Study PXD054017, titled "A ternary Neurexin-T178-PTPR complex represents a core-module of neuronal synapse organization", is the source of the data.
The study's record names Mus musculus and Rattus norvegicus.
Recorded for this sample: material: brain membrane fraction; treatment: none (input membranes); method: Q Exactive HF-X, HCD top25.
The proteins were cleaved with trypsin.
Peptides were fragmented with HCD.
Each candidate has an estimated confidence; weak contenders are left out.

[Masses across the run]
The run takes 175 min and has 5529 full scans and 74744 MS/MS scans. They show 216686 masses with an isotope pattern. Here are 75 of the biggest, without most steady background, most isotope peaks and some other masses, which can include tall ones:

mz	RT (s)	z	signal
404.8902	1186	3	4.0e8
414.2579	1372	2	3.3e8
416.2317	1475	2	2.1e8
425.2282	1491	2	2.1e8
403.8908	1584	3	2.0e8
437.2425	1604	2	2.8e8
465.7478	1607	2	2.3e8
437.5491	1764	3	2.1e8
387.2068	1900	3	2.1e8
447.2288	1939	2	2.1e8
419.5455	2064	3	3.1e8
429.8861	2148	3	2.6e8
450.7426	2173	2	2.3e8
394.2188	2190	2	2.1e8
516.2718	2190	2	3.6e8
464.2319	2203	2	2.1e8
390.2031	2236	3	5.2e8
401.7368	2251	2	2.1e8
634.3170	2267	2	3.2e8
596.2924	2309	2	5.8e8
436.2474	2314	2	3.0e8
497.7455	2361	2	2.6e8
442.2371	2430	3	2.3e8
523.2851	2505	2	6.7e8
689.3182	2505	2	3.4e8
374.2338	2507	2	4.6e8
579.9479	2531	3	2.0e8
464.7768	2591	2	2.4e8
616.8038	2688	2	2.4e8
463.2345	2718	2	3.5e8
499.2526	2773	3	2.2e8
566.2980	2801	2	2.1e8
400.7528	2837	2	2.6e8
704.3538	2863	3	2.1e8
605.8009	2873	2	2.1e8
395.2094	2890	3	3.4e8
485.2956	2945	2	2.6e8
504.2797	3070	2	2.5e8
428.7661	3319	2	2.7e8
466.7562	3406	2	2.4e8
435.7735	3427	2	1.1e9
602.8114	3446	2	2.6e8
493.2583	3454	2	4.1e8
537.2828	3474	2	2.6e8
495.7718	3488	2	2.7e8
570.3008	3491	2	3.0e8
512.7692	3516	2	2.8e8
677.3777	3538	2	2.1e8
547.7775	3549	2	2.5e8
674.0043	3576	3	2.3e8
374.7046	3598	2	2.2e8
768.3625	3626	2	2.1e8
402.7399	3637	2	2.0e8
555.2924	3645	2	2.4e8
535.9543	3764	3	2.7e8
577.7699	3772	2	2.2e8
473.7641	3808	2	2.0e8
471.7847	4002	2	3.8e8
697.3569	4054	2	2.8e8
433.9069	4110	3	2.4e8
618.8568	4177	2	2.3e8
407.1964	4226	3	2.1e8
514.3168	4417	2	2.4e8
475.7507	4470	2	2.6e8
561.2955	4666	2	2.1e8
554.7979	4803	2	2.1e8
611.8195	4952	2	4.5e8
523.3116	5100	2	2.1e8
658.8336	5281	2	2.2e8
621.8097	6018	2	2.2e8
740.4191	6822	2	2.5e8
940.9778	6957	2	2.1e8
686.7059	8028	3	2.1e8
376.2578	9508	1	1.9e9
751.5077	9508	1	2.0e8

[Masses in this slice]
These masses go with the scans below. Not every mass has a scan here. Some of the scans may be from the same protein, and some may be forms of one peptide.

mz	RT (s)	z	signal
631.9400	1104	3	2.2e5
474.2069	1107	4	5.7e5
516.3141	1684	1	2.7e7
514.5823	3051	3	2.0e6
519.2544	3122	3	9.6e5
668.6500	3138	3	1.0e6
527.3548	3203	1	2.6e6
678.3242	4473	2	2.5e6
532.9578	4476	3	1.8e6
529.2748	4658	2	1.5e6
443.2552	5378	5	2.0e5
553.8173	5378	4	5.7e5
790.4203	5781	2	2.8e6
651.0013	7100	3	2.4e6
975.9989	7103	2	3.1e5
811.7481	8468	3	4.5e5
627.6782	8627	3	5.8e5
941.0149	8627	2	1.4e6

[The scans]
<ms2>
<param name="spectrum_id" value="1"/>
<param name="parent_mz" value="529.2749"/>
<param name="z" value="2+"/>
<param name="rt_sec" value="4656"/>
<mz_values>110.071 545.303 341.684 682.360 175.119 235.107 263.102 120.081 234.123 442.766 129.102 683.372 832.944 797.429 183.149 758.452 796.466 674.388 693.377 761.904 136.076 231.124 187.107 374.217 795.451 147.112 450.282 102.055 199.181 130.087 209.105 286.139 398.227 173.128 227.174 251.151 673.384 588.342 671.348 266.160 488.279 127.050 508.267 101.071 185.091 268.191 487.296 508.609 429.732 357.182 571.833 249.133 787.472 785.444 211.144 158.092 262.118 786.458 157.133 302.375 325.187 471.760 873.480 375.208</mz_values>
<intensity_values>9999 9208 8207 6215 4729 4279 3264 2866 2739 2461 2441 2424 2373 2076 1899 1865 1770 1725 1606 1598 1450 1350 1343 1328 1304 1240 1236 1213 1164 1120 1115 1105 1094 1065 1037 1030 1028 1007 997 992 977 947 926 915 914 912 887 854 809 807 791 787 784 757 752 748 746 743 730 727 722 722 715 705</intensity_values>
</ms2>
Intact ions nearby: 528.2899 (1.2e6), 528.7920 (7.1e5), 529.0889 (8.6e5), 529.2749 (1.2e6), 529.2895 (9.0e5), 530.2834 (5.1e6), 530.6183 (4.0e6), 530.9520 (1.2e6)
Marked peaks: no ion series assigned
Proposed sequence: none found

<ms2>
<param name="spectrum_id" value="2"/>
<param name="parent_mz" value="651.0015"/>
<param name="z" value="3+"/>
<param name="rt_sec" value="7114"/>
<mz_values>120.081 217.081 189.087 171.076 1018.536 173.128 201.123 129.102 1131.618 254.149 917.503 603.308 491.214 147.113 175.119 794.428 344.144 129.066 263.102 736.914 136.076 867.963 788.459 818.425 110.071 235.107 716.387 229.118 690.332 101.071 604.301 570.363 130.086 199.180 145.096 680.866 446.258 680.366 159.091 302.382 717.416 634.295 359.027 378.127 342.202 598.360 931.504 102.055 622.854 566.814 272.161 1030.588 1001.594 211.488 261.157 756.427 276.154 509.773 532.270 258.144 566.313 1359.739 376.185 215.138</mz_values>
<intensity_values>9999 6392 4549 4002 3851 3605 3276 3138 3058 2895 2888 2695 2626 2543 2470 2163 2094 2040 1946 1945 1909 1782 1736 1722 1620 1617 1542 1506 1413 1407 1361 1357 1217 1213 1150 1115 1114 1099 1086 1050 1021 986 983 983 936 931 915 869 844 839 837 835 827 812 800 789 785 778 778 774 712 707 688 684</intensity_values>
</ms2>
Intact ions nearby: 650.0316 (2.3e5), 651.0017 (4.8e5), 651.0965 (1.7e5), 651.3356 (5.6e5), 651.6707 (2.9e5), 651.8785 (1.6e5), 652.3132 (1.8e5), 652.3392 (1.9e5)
Marked peaks: 147.113 y1 +K, 276.154 y2 +E, 446.258 y4 +GL, 690.332 y6 +ED, 818.425 y7 +K, 931.504 y8 +L, 1018.536 y9 +S, 509.773 y9++, 1131.618 y10 +I, 566.313 y10++, 622.854 y11++ +I, 1359.739 y12 +D, 680.366 y12++, 736.914 y13++ +L, 794.428 y14++ +D, 867.963 y15++ +F, 217.081 b2 +TD, 129.102 y1-H2O, 130.086 y1-NH3, 258.144 y2-H2O, 189.087 a2, 173.128 int IS-CO, 201.123 int IS, 229.118 int DL, 235.107 int DF-CO, 263.102 int DF, 342.202 int LDI, 344.144 int DLD, 376.185 int FDL, 378.127 int DFD, 491.214 int DFDL, 102.055 imm(E), 120.081 imm(F), 566.814 y10++ isotope, 680.866 y12++ isotope
Proposed sequence: TDFDLDIISLKEDGLEK
Confidence: 0.99
Alternatives: none found
From: Glutamate receptor ionotropic, kainate 3 (Grik3, B1AS29)

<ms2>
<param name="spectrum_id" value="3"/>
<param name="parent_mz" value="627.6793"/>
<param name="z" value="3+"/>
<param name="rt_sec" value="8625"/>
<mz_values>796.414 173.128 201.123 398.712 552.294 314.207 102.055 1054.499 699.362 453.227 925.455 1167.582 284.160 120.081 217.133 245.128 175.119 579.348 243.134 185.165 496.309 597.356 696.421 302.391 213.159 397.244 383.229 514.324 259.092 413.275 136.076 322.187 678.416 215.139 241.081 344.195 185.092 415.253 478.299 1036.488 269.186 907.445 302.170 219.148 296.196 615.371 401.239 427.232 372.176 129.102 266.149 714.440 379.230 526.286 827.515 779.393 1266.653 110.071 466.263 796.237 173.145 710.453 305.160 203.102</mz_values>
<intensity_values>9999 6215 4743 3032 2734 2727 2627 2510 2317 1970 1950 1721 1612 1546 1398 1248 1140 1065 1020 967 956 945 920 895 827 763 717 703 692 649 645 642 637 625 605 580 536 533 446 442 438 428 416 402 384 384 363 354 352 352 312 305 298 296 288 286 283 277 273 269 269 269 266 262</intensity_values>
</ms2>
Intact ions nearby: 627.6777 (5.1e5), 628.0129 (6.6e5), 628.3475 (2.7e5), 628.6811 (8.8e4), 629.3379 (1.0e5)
Marked peaks: 175.119 y1 +R, 322.187 y2 +F, 453.227 y3 +M, 552.294 y4 +V, 699.362 y5 +F, 796.414 y6 +P, 398.712 y6++, 925.455 y7 +E, 1054.499 y8 +E, 1167.582 y9 +L, 1266.653 y10 +V, 201.123 b2 +SL, 314.207 b3 +I, 413.275 b4 +V, 514.324 b5 +T, 615.371 b6 +T, 714.440 b7 +V, 827.515 b8 +L, 305.160 y2-NH3, 779.393 y6-NH3, 907.445 y7-H2O, 1036.488 y8-H2O, 296.196 b3-H2O, 496.309 b5-H2O, 597.356 b6-H2O, 696.421 b7-H2O, 173.128 a2, 185.092 int TT-H2O, 185.165 int IV-CO, 203.102 int TT, 213.159 int IV, 215.139 int LE-CO, 217.133 int PF-CO, 241.081 int EE-H2O, 243.134 int LE, 245.128 int PF, 259.092 int EE, 284.160 int VTT-H2O, 302.170 int VTT, 344.195 int PFV, 372.176 int LEE, 401.239 int VTTV, 415.253 int IVTT, 102.055 imm(E), 120.081 imm(F)
Proposed sequence: SLIVTTVLEEPFVMFR
Confidence: 0.99
Alternatives: none found
From: Glutamate receptor ionotropic, kainate 3 (Grik3, B1AS29)

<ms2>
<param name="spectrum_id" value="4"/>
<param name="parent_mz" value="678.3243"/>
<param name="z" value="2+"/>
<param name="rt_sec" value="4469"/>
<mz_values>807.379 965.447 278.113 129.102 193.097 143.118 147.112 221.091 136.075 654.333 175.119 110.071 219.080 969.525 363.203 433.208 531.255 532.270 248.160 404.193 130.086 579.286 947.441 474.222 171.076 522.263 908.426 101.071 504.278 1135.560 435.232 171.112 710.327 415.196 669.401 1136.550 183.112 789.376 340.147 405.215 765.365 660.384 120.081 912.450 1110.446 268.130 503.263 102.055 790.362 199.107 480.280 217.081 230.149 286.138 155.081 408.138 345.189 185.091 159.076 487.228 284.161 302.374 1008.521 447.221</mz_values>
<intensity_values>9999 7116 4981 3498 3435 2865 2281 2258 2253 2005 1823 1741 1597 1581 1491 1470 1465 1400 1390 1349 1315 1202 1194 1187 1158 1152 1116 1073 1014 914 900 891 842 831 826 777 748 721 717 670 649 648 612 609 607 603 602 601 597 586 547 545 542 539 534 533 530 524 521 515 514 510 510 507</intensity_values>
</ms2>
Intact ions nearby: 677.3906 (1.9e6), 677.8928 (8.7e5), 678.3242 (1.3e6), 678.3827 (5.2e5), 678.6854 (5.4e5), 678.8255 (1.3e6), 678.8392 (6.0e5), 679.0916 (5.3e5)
Marked peaks: 175.119 y1 +R, 435.232 y3 +PY, 522.263 y4 +S, 579.286 y5 +G, 710.327 y6 +M, 807.379 y7 +P, 404.193 y7++, 908.426 y8 +T, 965.447 y9 +G, 1135.560 y11 +GI, 221.091 b2 +GY, 278.113 b3 +G, 789.376 y7-H2O, 947.441 y9-H2O, 474.222 y9-H2O++, 531.255 b6-H2O, 193.097 a2, 143.118 int GI-CO, 159.076 int GT, 171.112 int GI, 185.091 int SP, 199.107 int TP, 136.075 imm(Y), 1136.550 y11 isotope
Proposed sequence: GYGIGTPMGSPYR
Confidence: 0.99
Alternatives: none found
From: Glutamate receptor ionotropic, kainate 3 (Grik3, B1AS29)

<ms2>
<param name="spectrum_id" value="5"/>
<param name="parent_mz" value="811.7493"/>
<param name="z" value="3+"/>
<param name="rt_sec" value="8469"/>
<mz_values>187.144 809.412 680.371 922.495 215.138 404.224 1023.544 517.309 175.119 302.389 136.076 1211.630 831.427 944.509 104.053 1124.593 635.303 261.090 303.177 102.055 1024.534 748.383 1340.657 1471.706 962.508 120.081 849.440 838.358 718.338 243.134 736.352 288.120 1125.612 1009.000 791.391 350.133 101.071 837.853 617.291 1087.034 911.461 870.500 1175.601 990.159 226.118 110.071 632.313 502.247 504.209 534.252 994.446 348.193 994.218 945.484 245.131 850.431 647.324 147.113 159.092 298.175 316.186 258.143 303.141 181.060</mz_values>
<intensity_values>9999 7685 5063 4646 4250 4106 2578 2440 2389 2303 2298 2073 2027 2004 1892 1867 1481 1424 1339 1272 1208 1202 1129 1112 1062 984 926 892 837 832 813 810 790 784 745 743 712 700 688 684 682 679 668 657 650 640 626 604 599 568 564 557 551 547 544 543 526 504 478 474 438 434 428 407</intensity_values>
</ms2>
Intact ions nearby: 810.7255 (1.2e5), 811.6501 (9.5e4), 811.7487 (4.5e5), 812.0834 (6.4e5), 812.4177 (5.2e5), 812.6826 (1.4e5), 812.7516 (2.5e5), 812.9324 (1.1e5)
Marked peaks: 175.119 y1 +R, 303.177 y2 +Q, 404.224 y3 +T, 517.309 y4 +I, 680.371 y5 +Y, 809.412 y6 +E, 922.495 y7 +I, 1023.544 y8 +T, 1124.593 y9 +T, 1211.630 y10 +S, 1340.657 y11 +E, 1471.706 y12 +M, 215.138 b2 +TL, 316.186 b3 +T, 502.247 b5 +AD, 736.352 b7 +YA, 849.440 b8 +L, 962.508 b9 +L, 298.175 b3-H2O, 718.338 b7-H2O, 831.427 b8-H2O, 944.509 b9-H2O, 187.144 a2, 243.134 int IE, 245.131 int LM, 261.090 int ME, 288.120 int TAD, 348.193 int YAL, 350.133 int ADY, 101.071 imm(Q), 102.055 imm(E), 104.053 imm(M), 136.076 imm(Y), 850.431 b8 isotope, 1024.534 y8 isotope, 1125.612 y9 isotope
Proposed sequence: TLTADYALLMESTTIEYITQR
Confidence: 0.99
Alternatives: none found
From: Glutamate receptor ionotropic, kainate 3 (Grik3, B1AS29)

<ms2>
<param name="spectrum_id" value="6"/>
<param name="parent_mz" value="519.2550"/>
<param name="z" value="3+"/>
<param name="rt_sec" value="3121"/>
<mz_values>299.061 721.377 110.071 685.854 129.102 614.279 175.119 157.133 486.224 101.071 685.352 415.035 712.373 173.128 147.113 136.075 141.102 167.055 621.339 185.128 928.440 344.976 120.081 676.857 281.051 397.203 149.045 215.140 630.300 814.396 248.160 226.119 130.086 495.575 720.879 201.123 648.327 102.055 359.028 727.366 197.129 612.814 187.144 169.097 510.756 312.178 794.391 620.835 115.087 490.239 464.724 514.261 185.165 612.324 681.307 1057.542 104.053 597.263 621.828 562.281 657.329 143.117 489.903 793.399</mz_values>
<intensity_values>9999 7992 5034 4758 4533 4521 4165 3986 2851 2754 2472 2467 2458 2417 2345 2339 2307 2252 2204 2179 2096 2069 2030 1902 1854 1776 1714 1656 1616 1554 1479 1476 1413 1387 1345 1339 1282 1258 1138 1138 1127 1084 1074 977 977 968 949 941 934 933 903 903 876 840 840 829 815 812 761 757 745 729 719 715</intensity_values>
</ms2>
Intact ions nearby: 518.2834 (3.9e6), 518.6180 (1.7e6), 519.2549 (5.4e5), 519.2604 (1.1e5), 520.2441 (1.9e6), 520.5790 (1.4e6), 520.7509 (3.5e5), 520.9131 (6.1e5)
Marked peaks: 175.119 y1 +R, 312.178 y2 +H, 486.224 y3 +C(pam), 614.279 y4 +Q, 727.366 y5 +L, 814.396 y6 +S, 928.440 y7 +N, 464.724 y7++, 514.261 y8++ +V, 630.300 y10++ +MT, 495.575 y12+++ +PQ, 169.097 b2 +AP, 141.102 a2, 101.071 imm(Q), 104.053 imm(M), 110.071 imm(H)
Proposed sequence: APQMTVNSLQC(pam)HR
Confidence: 0.90
Alternatives: none found
From: Glutamate receptor ionotropic, kainate 3 (Grik3, B1AS29)

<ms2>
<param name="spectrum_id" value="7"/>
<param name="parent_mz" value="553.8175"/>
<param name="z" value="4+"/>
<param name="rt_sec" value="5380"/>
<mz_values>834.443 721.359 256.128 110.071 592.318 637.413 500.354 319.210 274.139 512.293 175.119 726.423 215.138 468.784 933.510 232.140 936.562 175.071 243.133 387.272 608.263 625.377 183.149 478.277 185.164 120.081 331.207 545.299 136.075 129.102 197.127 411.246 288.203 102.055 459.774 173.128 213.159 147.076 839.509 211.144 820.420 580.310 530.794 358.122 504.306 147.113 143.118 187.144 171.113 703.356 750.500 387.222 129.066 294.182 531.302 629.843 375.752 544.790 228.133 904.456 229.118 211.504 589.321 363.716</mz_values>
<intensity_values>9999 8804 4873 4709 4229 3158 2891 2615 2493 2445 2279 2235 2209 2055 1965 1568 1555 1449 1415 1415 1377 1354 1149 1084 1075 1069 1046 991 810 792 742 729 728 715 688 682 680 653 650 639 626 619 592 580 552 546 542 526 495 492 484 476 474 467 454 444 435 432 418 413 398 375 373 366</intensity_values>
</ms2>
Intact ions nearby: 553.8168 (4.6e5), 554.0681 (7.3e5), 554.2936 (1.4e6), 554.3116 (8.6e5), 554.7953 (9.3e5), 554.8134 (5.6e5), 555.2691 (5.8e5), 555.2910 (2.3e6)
Marked peaks: 175.119 y1 +R, 411.246 y3 +HV, 512.293 y4 +T, 625.377 y5 +I, 726.423 y6 +T, 363.716 y6++, 839.509 y7 +L, 936.562 y8 +P, 468.784 y8++, 504.306 y9++ +A, 243.133 b2 +EL, 459.774 y8-H2O++, 904.456 b8-H2O, 544.790 b10-H2O++, 629.843 b12-H2O++, 102.055 a1, 215.138 a2, 110.071 imm(H)
Proposed sequence: ELIDHKADLAVAPLTITHVR
Confidence: 0.90
Alternatives: none found
From: Glutamate receptor ionotropic, kainate 3 (Grik3, B1AS29)
Apparently also in the isolation window: SSVLENFVGR, 2+, precursor 554.29. Ions: 175.071 b2, 232.140 y2, 274.139 b3, 331.207 y3, 387.222 b4, 478.277 y4, 592.318 y5, 721.359 y6, 834.443 y7, 933.510 y8

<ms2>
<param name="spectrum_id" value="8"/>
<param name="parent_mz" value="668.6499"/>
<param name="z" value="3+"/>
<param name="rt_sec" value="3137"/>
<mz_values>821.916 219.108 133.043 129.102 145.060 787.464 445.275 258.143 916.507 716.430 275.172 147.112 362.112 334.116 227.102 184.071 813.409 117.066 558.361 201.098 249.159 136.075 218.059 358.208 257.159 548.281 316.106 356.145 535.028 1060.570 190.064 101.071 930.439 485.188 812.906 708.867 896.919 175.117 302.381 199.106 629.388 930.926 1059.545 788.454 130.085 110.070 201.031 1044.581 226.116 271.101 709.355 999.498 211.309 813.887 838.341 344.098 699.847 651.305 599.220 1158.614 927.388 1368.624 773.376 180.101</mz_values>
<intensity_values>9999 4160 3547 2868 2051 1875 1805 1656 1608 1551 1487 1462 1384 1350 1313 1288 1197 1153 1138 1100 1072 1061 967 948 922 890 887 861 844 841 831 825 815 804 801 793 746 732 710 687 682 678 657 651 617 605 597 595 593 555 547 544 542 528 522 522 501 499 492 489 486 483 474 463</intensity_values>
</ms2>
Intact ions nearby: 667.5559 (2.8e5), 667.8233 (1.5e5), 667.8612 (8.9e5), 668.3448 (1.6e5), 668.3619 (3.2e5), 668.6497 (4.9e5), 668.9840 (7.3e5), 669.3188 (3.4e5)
Marked peaks: 147.112 y1 +K, 275.172 y2 +Q, 445.275 y4 +GI, 558.361 y5 +L, 629.388 y6 +A, 716.430 y7 +S, 787.464 y8 +A, 916.507 y9 +E, 708.867 y13++, 821.916 y15++ +PE, 930.439 y17++ +GC(cam), 145.060 b2 +GS, 362.112 b4 +GC(cam), 129.102 y1-H2O, 130.085 y1-NH3, 257.159 y2-H2O, 258.143 y2-NH3, 812.906 y15-H2O++, 813.409 y15-NH3++, 184.071 b3-H2O, 344.098 b4-H2O, 117.066 a2, 334.116 a4, 190.064 int GC(cam)-CO, 199.106 int PE-CO, 218.059 int GC(cam), 227.102 int PE, 356.145 int PEE, 485.188 int PEEE, 599.220 int PEEEN, 101.071 imm(Q), 133.043 imm(C(cam)), 930.926 y17++ isotope
Proposed sequence: GSGC(cam)PEEENKEASALGIQK
Confidence: 0.99
Alternatives: none found
From: Glutamate receptor ionotropic, kainate 3 (Grik3, B1AS29)

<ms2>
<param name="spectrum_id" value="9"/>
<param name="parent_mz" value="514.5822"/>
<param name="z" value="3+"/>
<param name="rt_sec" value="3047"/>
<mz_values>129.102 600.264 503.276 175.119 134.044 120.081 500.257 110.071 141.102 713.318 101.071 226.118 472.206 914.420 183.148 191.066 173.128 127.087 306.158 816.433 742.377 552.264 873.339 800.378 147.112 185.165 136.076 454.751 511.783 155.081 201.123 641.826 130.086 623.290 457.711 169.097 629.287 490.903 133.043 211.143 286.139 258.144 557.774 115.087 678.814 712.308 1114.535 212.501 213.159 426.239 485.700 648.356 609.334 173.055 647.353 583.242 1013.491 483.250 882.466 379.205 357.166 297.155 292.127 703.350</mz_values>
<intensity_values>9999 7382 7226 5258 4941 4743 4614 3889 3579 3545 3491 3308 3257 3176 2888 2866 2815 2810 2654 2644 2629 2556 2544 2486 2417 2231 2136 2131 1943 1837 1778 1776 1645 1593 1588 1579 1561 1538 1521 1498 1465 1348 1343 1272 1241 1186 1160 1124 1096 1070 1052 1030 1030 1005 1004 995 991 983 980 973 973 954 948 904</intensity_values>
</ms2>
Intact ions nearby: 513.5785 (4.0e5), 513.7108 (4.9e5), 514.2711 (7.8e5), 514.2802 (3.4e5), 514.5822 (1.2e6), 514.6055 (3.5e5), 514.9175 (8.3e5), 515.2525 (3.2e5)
Compared with scan 6, the neutral mass is about 14.02 Da lighter. Recurring here: scan 6's b2 and y1. Shifted by that mass, divided by the ion's charge: that scan's y3 to 472.206, y4 to 600.264, y6 to 800.378, y7 to 914.420, y7++ to 457.711.
Marked peaks: 175.119 y1 +R, 472.206 y3 +C(cam)H, 600.264 y4 +Q, 800.378 y6 +SL, 914.420 y7 +N, 457.711 y7++, 1013.491 y8 +V, 1114.535 y9 +T, 557.774 y9++, 623.290 y10++ +M, 490.903 y12+++ +PQ, 169.097 b2 +AP, 297.155 b3 +Q, 583.242 y4-NH3, 292.127 y4-NH3++, 678.814 y11-NH3++, 141.102 a2, 101.071 imm(Q), 110.071 imm(H), 133.043 imm(C(cam))
Proposed sequence: APQMTVNSLQC(cam)HR
Confidence: 0.99
Alternatives: none found
From: Glutamate receptor ionotropic, kainate 3 (Grik3, B1AS29)

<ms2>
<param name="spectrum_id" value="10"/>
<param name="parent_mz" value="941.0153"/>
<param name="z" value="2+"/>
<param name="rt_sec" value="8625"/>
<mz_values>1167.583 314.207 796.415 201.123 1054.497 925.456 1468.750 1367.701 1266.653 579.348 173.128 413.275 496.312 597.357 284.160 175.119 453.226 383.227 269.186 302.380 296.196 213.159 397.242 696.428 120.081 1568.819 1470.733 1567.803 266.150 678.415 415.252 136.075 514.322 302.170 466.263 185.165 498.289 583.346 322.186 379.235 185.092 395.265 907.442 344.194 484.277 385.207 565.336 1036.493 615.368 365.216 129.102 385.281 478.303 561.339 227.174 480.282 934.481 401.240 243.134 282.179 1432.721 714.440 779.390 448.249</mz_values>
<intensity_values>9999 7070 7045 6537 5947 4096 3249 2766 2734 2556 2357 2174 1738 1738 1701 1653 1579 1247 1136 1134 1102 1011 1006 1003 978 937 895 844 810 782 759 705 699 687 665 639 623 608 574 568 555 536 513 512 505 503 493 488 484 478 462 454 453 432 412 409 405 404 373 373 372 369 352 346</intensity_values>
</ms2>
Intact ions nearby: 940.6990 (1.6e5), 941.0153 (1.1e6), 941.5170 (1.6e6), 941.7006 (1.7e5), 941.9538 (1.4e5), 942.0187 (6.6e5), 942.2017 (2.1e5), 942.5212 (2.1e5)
Same neutral mass as scan 3, at another charge and at about the same time. Shared peaks include scan 3's y1, y2, y3, y6, y7, y8, y9 and y10.
Marked peaks: 175.119 y1 +R, 322.186 y2 +F, 453.226 y3 +M, 796.415 y6 +PFV, 925.456 y7 +E, 1054.497 y8 +E, 1167.583 y9 +L, 1266.653 y10 +V, 1367.701 y11 +T, 1468.750 y12 +T, 1567.803 y13 +V, 201.123 b2 +SL, 314.207 b3 +I, 413.275 b4 +V, 514.322 b5 +T, 615.368 b6 +T, 714.440 b7 +V, 779.390 y6-NH3, 907.442 y7-H2O, 1036.493 y8-H2O, 296.196 b3-H2O, 395.265 b4-H2O, 496.312 b5-H2O, 597.357 b6-H2O, 696.428 b7-H2O, 173.128 a2, 385.281 a4, 185.165 int IV-CO, 213.159 int IV, 227.174 int LI, 243.134 int LE, 284.160 int VTT-H2O, 302.170 int VTT, 344.194 int PFV, 401.240 int VTTV, 415.252 int IVTT, 120.081 imm(F), 1568.819 y13 isotope
Proposed sequence: SLIVTTVLEEPFVMFR
Confidence: 0.99
Alternatives: none found
From: Glutamate receptor ionotropic, kainate 3 (Grik3, B1AS29)

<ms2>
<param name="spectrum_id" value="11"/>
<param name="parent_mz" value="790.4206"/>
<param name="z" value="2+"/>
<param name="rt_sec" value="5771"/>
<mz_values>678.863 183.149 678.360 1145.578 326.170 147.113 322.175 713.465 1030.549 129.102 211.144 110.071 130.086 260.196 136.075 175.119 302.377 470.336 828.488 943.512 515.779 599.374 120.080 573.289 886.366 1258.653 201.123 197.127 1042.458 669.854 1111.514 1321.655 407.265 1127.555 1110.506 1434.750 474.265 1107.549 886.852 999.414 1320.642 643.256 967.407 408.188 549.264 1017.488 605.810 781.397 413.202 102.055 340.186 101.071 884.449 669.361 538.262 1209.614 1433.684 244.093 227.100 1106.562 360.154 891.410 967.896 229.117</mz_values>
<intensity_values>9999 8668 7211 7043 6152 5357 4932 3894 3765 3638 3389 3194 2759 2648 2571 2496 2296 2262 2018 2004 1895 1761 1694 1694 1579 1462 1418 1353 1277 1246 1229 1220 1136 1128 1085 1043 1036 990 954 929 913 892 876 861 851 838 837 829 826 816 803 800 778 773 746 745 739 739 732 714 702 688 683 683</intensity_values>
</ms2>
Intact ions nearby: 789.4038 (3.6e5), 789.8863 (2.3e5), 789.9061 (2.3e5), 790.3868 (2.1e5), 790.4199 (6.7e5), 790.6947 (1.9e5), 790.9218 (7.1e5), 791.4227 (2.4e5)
Marked peaks: 147.113 y1 +K, 260.196 y2 +L, 470.336 y4 +PL, 713.465 y6 +SR, 828.488 y7 +D, 943.512 y8 +D, 1030.549 y9 +S, 515.779 y9++, 1145.578 y10 +D, 573.289 y10++, 1258.653 y11 +I, 678.360 y12++ +P, 322.175 b3 +(pyro)-QLP, 1110.506 b10, 1320.642 b12 +PL, 129.102 y1-H2O, 130.086 y1-NH3, 1127.555 y10-H2O, 669.361 y12-H2O++, 669.854 y12-NH3++, 197.127 a2, 183.149 int LP-CO, 201.123 int ID-CO, 211.144 int LP, 229.117 int ID, 326.170 int PID, 413.202 int PIDS, 643.256 int PIDSDD, 101.071 imm(Q), 678.863 y12++ isotope, 1111.514 b10 isotope, 1321.655 b12 isotope
Proposed sequence: (pyro)-QLPIDSDDSRPLLK
Confidence: 0.99
Alternatives: none found
From: Glutamate receptor ionotropic, kainate 3 (Grik3, B1AS29)

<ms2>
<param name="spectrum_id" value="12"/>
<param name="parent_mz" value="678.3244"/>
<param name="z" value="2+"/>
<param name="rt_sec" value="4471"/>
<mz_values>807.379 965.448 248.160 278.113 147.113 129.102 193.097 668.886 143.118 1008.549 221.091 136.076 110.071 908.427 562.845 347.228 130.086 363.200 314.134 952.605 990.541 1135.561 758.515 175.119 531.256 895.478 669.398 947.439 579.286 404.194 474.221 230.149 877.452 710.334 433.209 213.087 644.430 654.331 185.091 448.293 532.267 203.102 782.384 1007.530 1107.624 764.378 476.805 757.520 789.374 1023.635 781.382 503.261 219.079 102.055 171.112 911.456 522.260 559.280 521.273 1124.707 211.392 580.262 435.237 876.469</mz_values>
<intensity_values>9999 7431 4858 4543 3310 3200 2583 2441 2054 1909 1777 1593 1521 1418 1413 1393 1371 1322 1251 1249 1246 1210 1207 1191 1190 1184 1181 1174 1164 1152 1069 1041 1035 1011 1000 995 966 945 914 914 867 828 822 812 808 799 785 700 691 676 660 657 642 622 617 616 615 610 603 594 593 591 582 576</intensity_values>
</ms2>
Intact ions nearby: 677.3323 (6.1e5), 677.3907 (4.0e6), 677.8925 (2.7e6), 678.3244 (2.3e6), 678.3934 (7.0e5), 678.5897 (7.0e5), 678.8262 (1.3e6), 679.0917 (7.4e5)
Same precursor as scan 4 and at about the same time. Shared peaks include that scan's y4, y5, y6, y7, y7++, y8, y9 and y11.
Marked peaks: 175.119 y1 +R, 435.237 y3 +PY, 522.260 y4 +S, 579.286 y5 +G, 710.334 y6 +M, 807.379 y7 +P, 404.194 y7++, 908.427 y8 +T, 965.448 y9 +G, 1135.561 y11 +GI, 221.091 b2 +GY, 278.113 b3 +G, 789.374 y7-H2O, 947.439 y9-H2O, 474.221 y9-H2O++, 559.280 y11-H2O++, 531.256 b6-H2O, 193.097 a2, 143.118 int GI-CO, 171.112 int GI, 185.091 int SP, 136.076 imm(Y), 532.267 b6-H2O isotope
Proposed sequence: GYGIGTPMGSPYR
Confidence: 0.99
Alternatives: none found
From: Glutamate receptor ionotropic, kainate 3 (Grik3, B1AS29)
Apparently also in the isolation window: ETTAGHLALLVTK, 2+, precursor 677.39. Ions: 147.113 y1, 248.160 y2, 347.228 y3, 644.430 y6, 757.520 y7, 781.382 b8

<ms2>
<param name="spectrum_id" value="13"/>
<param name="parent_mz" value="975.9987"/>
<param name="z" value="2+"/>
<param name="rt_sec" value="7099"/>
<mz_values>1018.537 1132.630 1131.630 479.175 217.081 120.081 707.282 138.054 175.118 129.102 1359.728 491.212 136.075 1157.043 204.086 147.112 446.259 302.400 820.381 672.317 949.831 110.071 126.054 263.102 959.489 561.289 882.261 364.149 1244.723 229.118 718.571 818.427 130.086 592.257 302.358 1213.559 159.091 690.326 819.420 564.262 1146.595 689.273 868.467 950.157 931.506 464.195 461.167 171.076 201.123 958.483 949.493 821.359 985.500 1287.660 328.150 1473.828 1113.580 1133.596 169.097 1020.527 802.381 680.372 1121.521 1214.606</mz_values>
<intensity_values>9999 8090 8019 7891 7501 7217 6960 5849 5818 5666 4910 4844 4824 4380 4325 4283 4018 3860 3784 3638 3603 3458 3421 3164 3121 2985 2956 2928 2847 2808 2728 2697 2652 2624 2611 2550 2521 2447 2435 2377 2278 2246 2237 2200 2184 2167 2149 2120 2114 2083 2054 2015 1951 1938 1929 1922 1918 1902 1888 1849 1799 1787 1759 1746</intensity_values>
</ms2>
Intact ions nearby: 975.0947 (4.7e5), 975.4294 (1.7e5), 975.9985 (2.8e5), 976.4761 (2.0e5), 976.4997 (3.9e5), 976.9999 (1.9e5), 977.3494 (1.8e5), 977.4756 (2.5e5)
The same neutral mass as scan 2, at another charge and at about the same time. The peaks in common include that scan's y4, y6, y7, y8, y9, y10, y12 and y12++.
Marked peaks: 147.112 y1 +K, 446.259 y4 +GLE, 561.289 y5 +D, 690.326 y6 +E, 818.427 y7 +K, 931.506 y8 +L, 1018.537 y9 +S, 1131.630 y10 +I, 1244.723 y11 +I, 1359.728 y12 +D, 680.372 y12++, 217.081 b2 +TD, 364.149 b3 +F, 479.175 b4 +D, 592.257 b5 +L, 707.282 b6 +D, 820.381 b7 +I, 129.102 y1-H2O, 130.086 y1-NH3, 672.317 y6-H2O, 461.167 b4-H2O, 689.273 b6-H2O, 564.262 a5, 201.123 int IS, 229.118 int DL, 263.102 int DF, 491.212 int DFDL, 120.081 imm(F), 819.420 y7 isotope, 1132.630 y10 isotope
Proposed sequence: TDFDLDIISLKEDGLEK
Confidence: 0.99
Alternatives: none found
From: Glutamate receptor ionotropic, kainate 3 (Grik3, B1AS29)

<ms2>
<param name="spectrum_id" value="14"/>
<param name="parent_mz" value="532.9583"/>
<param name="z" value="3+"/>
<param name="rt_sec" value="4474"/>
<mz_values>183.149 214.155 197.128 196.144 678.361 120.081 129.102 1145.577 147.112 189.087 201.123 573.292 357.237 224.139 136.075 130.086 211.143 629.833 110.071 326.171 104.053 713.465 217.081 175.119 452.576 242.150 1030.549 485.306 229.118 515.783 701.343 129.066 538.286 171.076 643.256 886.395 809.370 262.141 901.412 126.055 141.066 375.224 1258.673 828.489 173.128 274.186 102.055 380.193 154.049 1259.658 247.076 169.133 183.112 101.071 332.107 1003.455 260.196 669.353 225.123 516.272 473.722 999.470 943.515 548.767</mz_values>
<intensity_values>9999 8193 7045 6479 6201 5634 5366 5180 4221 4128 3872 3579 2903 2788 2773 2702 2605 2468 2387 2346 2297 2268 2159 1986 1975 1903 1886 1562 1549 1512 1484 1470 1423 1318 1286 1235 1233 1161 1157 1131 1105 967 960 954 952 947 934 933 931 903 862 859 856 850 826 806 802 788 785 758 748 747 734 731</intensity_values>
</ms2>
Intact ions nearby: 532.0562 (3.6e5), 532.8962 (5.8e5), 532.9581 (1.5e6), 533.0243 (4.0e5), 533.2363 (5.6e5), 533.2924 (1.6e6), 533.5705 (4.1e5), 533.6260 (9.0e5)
Relative to scan 11, the neutral mass is about 17.03 Da heavier. Recurring here: that scan's y7, y8, y9, y9++, y10, y10++, y11 and y12++.
Marked peaks: 147.112 y1 +K, 260.196 y2 +L, 713.465 y6, 357.237 y6++, 828.489 y7 +D, 943.515 y8 +D, 1030.549 y9 +S, 515.783 y9++, 1145.577 y10 +D, 573.292 y10++, 1258.673 y11 +I, 629.833 y11++, 678.361 y12++ +P, 452.576 y12+++, 242.150 b2 +QL, 129.102 y1-H2O, 130.086 y1-NH3, 224.139 b2-H2O, 225.123 b2-NH3, 101.071 a1, 214.155 a2, 326.171 int PID, 643.256 int PIDSDD, 1259.658 y11 isotope
Proposed sequence: QLPIDSDDSRPLLK
Confidence: 0.99
Alternatives: none found
From: Glutamate receptor ionotropic, kainate 3 (Grik3, B1AS29)

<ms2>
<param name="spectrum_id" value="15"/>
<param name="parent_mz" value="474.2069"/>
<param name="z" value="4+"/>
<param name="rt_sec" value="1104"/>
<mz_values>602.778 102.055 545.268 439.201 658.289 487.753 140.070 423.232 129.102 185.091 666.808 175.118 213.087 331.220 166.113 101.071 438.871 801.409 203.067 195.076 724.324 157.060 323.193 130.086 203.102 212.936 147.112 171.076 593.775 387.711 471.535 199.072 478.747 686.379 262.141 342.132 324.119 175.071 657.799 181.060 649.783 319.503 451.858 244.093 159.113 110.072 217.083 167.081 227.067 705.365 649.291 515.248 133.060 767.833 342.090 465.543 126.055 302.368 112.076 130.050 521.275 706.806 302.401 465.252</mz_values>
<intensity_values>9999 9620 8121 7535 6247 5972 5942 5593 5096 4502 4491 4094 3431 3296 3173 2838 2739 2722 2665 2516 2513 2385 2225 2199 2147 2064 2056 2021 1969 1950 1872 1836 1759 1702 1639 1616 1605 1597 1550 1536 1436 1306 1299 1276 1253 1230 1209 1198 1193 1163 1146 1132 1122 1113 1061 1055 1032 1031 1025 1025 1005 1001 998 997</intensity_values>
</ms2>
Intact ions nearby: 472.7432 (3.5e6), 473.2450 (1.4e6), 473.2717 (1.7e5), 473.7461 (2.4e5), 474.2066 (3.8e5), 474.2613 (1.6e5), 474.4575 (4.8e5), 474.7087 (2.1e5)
Marked peaks: 175.118 y1 +R, 331.220 y2 +R, 166.113 y2++, 323.193 y5++ +KAD, 387.711 y6++ +E, 423.232 y7++ +A, 487.753 y8++ +E, 545.268 y9++ +D, 602.778 y10++ +D, 666.808 y11++ +Q, 724.324 y12++ +D, 767.833 y13++ +S, 478.747 y8-H2O++, 593.775 y10-H2O++, 657.799 y11-H2O++, 658.289 y11-NH3++, 213.087 b2-H2O, 342.132 b3-H2O, 102.055 a1, 203.102 a2, 175.071 int SD-CO, 199.072 int ES-H2O, 203.067 int SD, 217.083 int ES, 244.093 int DQ, 101.071 imm(Q)
Proposed sequence: ETESDQDDEAEKADRR
Confidence: 0.99
Alternatives: none found
From: Ankyrin 3 (Ank3, A0ABK0M8U1, Rattus norvegicus)

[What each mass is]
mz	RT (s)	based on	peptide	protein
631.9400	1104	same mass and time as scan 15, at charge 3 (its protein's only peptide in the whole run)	ETESDQDDEAEKADRR	Ank3 (rests on one peptide)
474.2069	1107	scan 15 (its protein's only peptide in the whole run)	ETESDQDDEAEKADRR	Ank3 (rests on one peptide)
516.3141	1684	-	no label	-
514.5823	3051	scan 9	APQMTVNSLQC(cam)HR	Grik3
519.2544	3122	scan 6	APQMTVNSLQC(pam)HR	Grik3
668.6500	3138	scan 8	GSGC(cam)PEEENKEASALGIQK	Grik3
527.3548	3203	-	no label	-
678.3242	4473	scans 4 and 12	GYGIGTPMGSPYR	Grik3
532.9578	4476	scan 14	QLPIDSDDSRPLLK	Grik3
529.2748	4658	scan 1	no label	-
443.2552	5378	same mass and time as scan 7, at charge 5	ELIDHKADLAVAPLTITHVR	Grik3
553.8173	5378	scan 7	ELIDHKADLAVAPLTITHVR	Grik3
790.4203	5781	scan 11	(pyro)-QLPIDSDDSRPLLK	Grik3
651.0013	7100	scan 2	TDFDLDIISLKEDGLEK	Grik3
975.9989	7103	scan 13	TDFDLDIISLKEDGLEK	Grik3
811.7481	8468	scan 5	TLTADYALLMESTTIEYITQR	Grik3
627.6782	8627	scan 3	SLIVTTVLEEPFVMFR	Grik3
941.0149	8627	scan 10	SLIVTTVLEEPFVMFR	Grik3

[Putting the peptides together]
- Scans 2, 3, 4, 5, 6, 7, 8, 9, 10, 11, 12, 13 and 14: 8 peptides of Glutamate receptor ionotropic, kainate 3 (Grik3, B1AS29). These scans cover residues 206-219, 340-352, 388-404, 435-450, 506-525, 729-749, 764-776 and 802-820 of its 919 residues.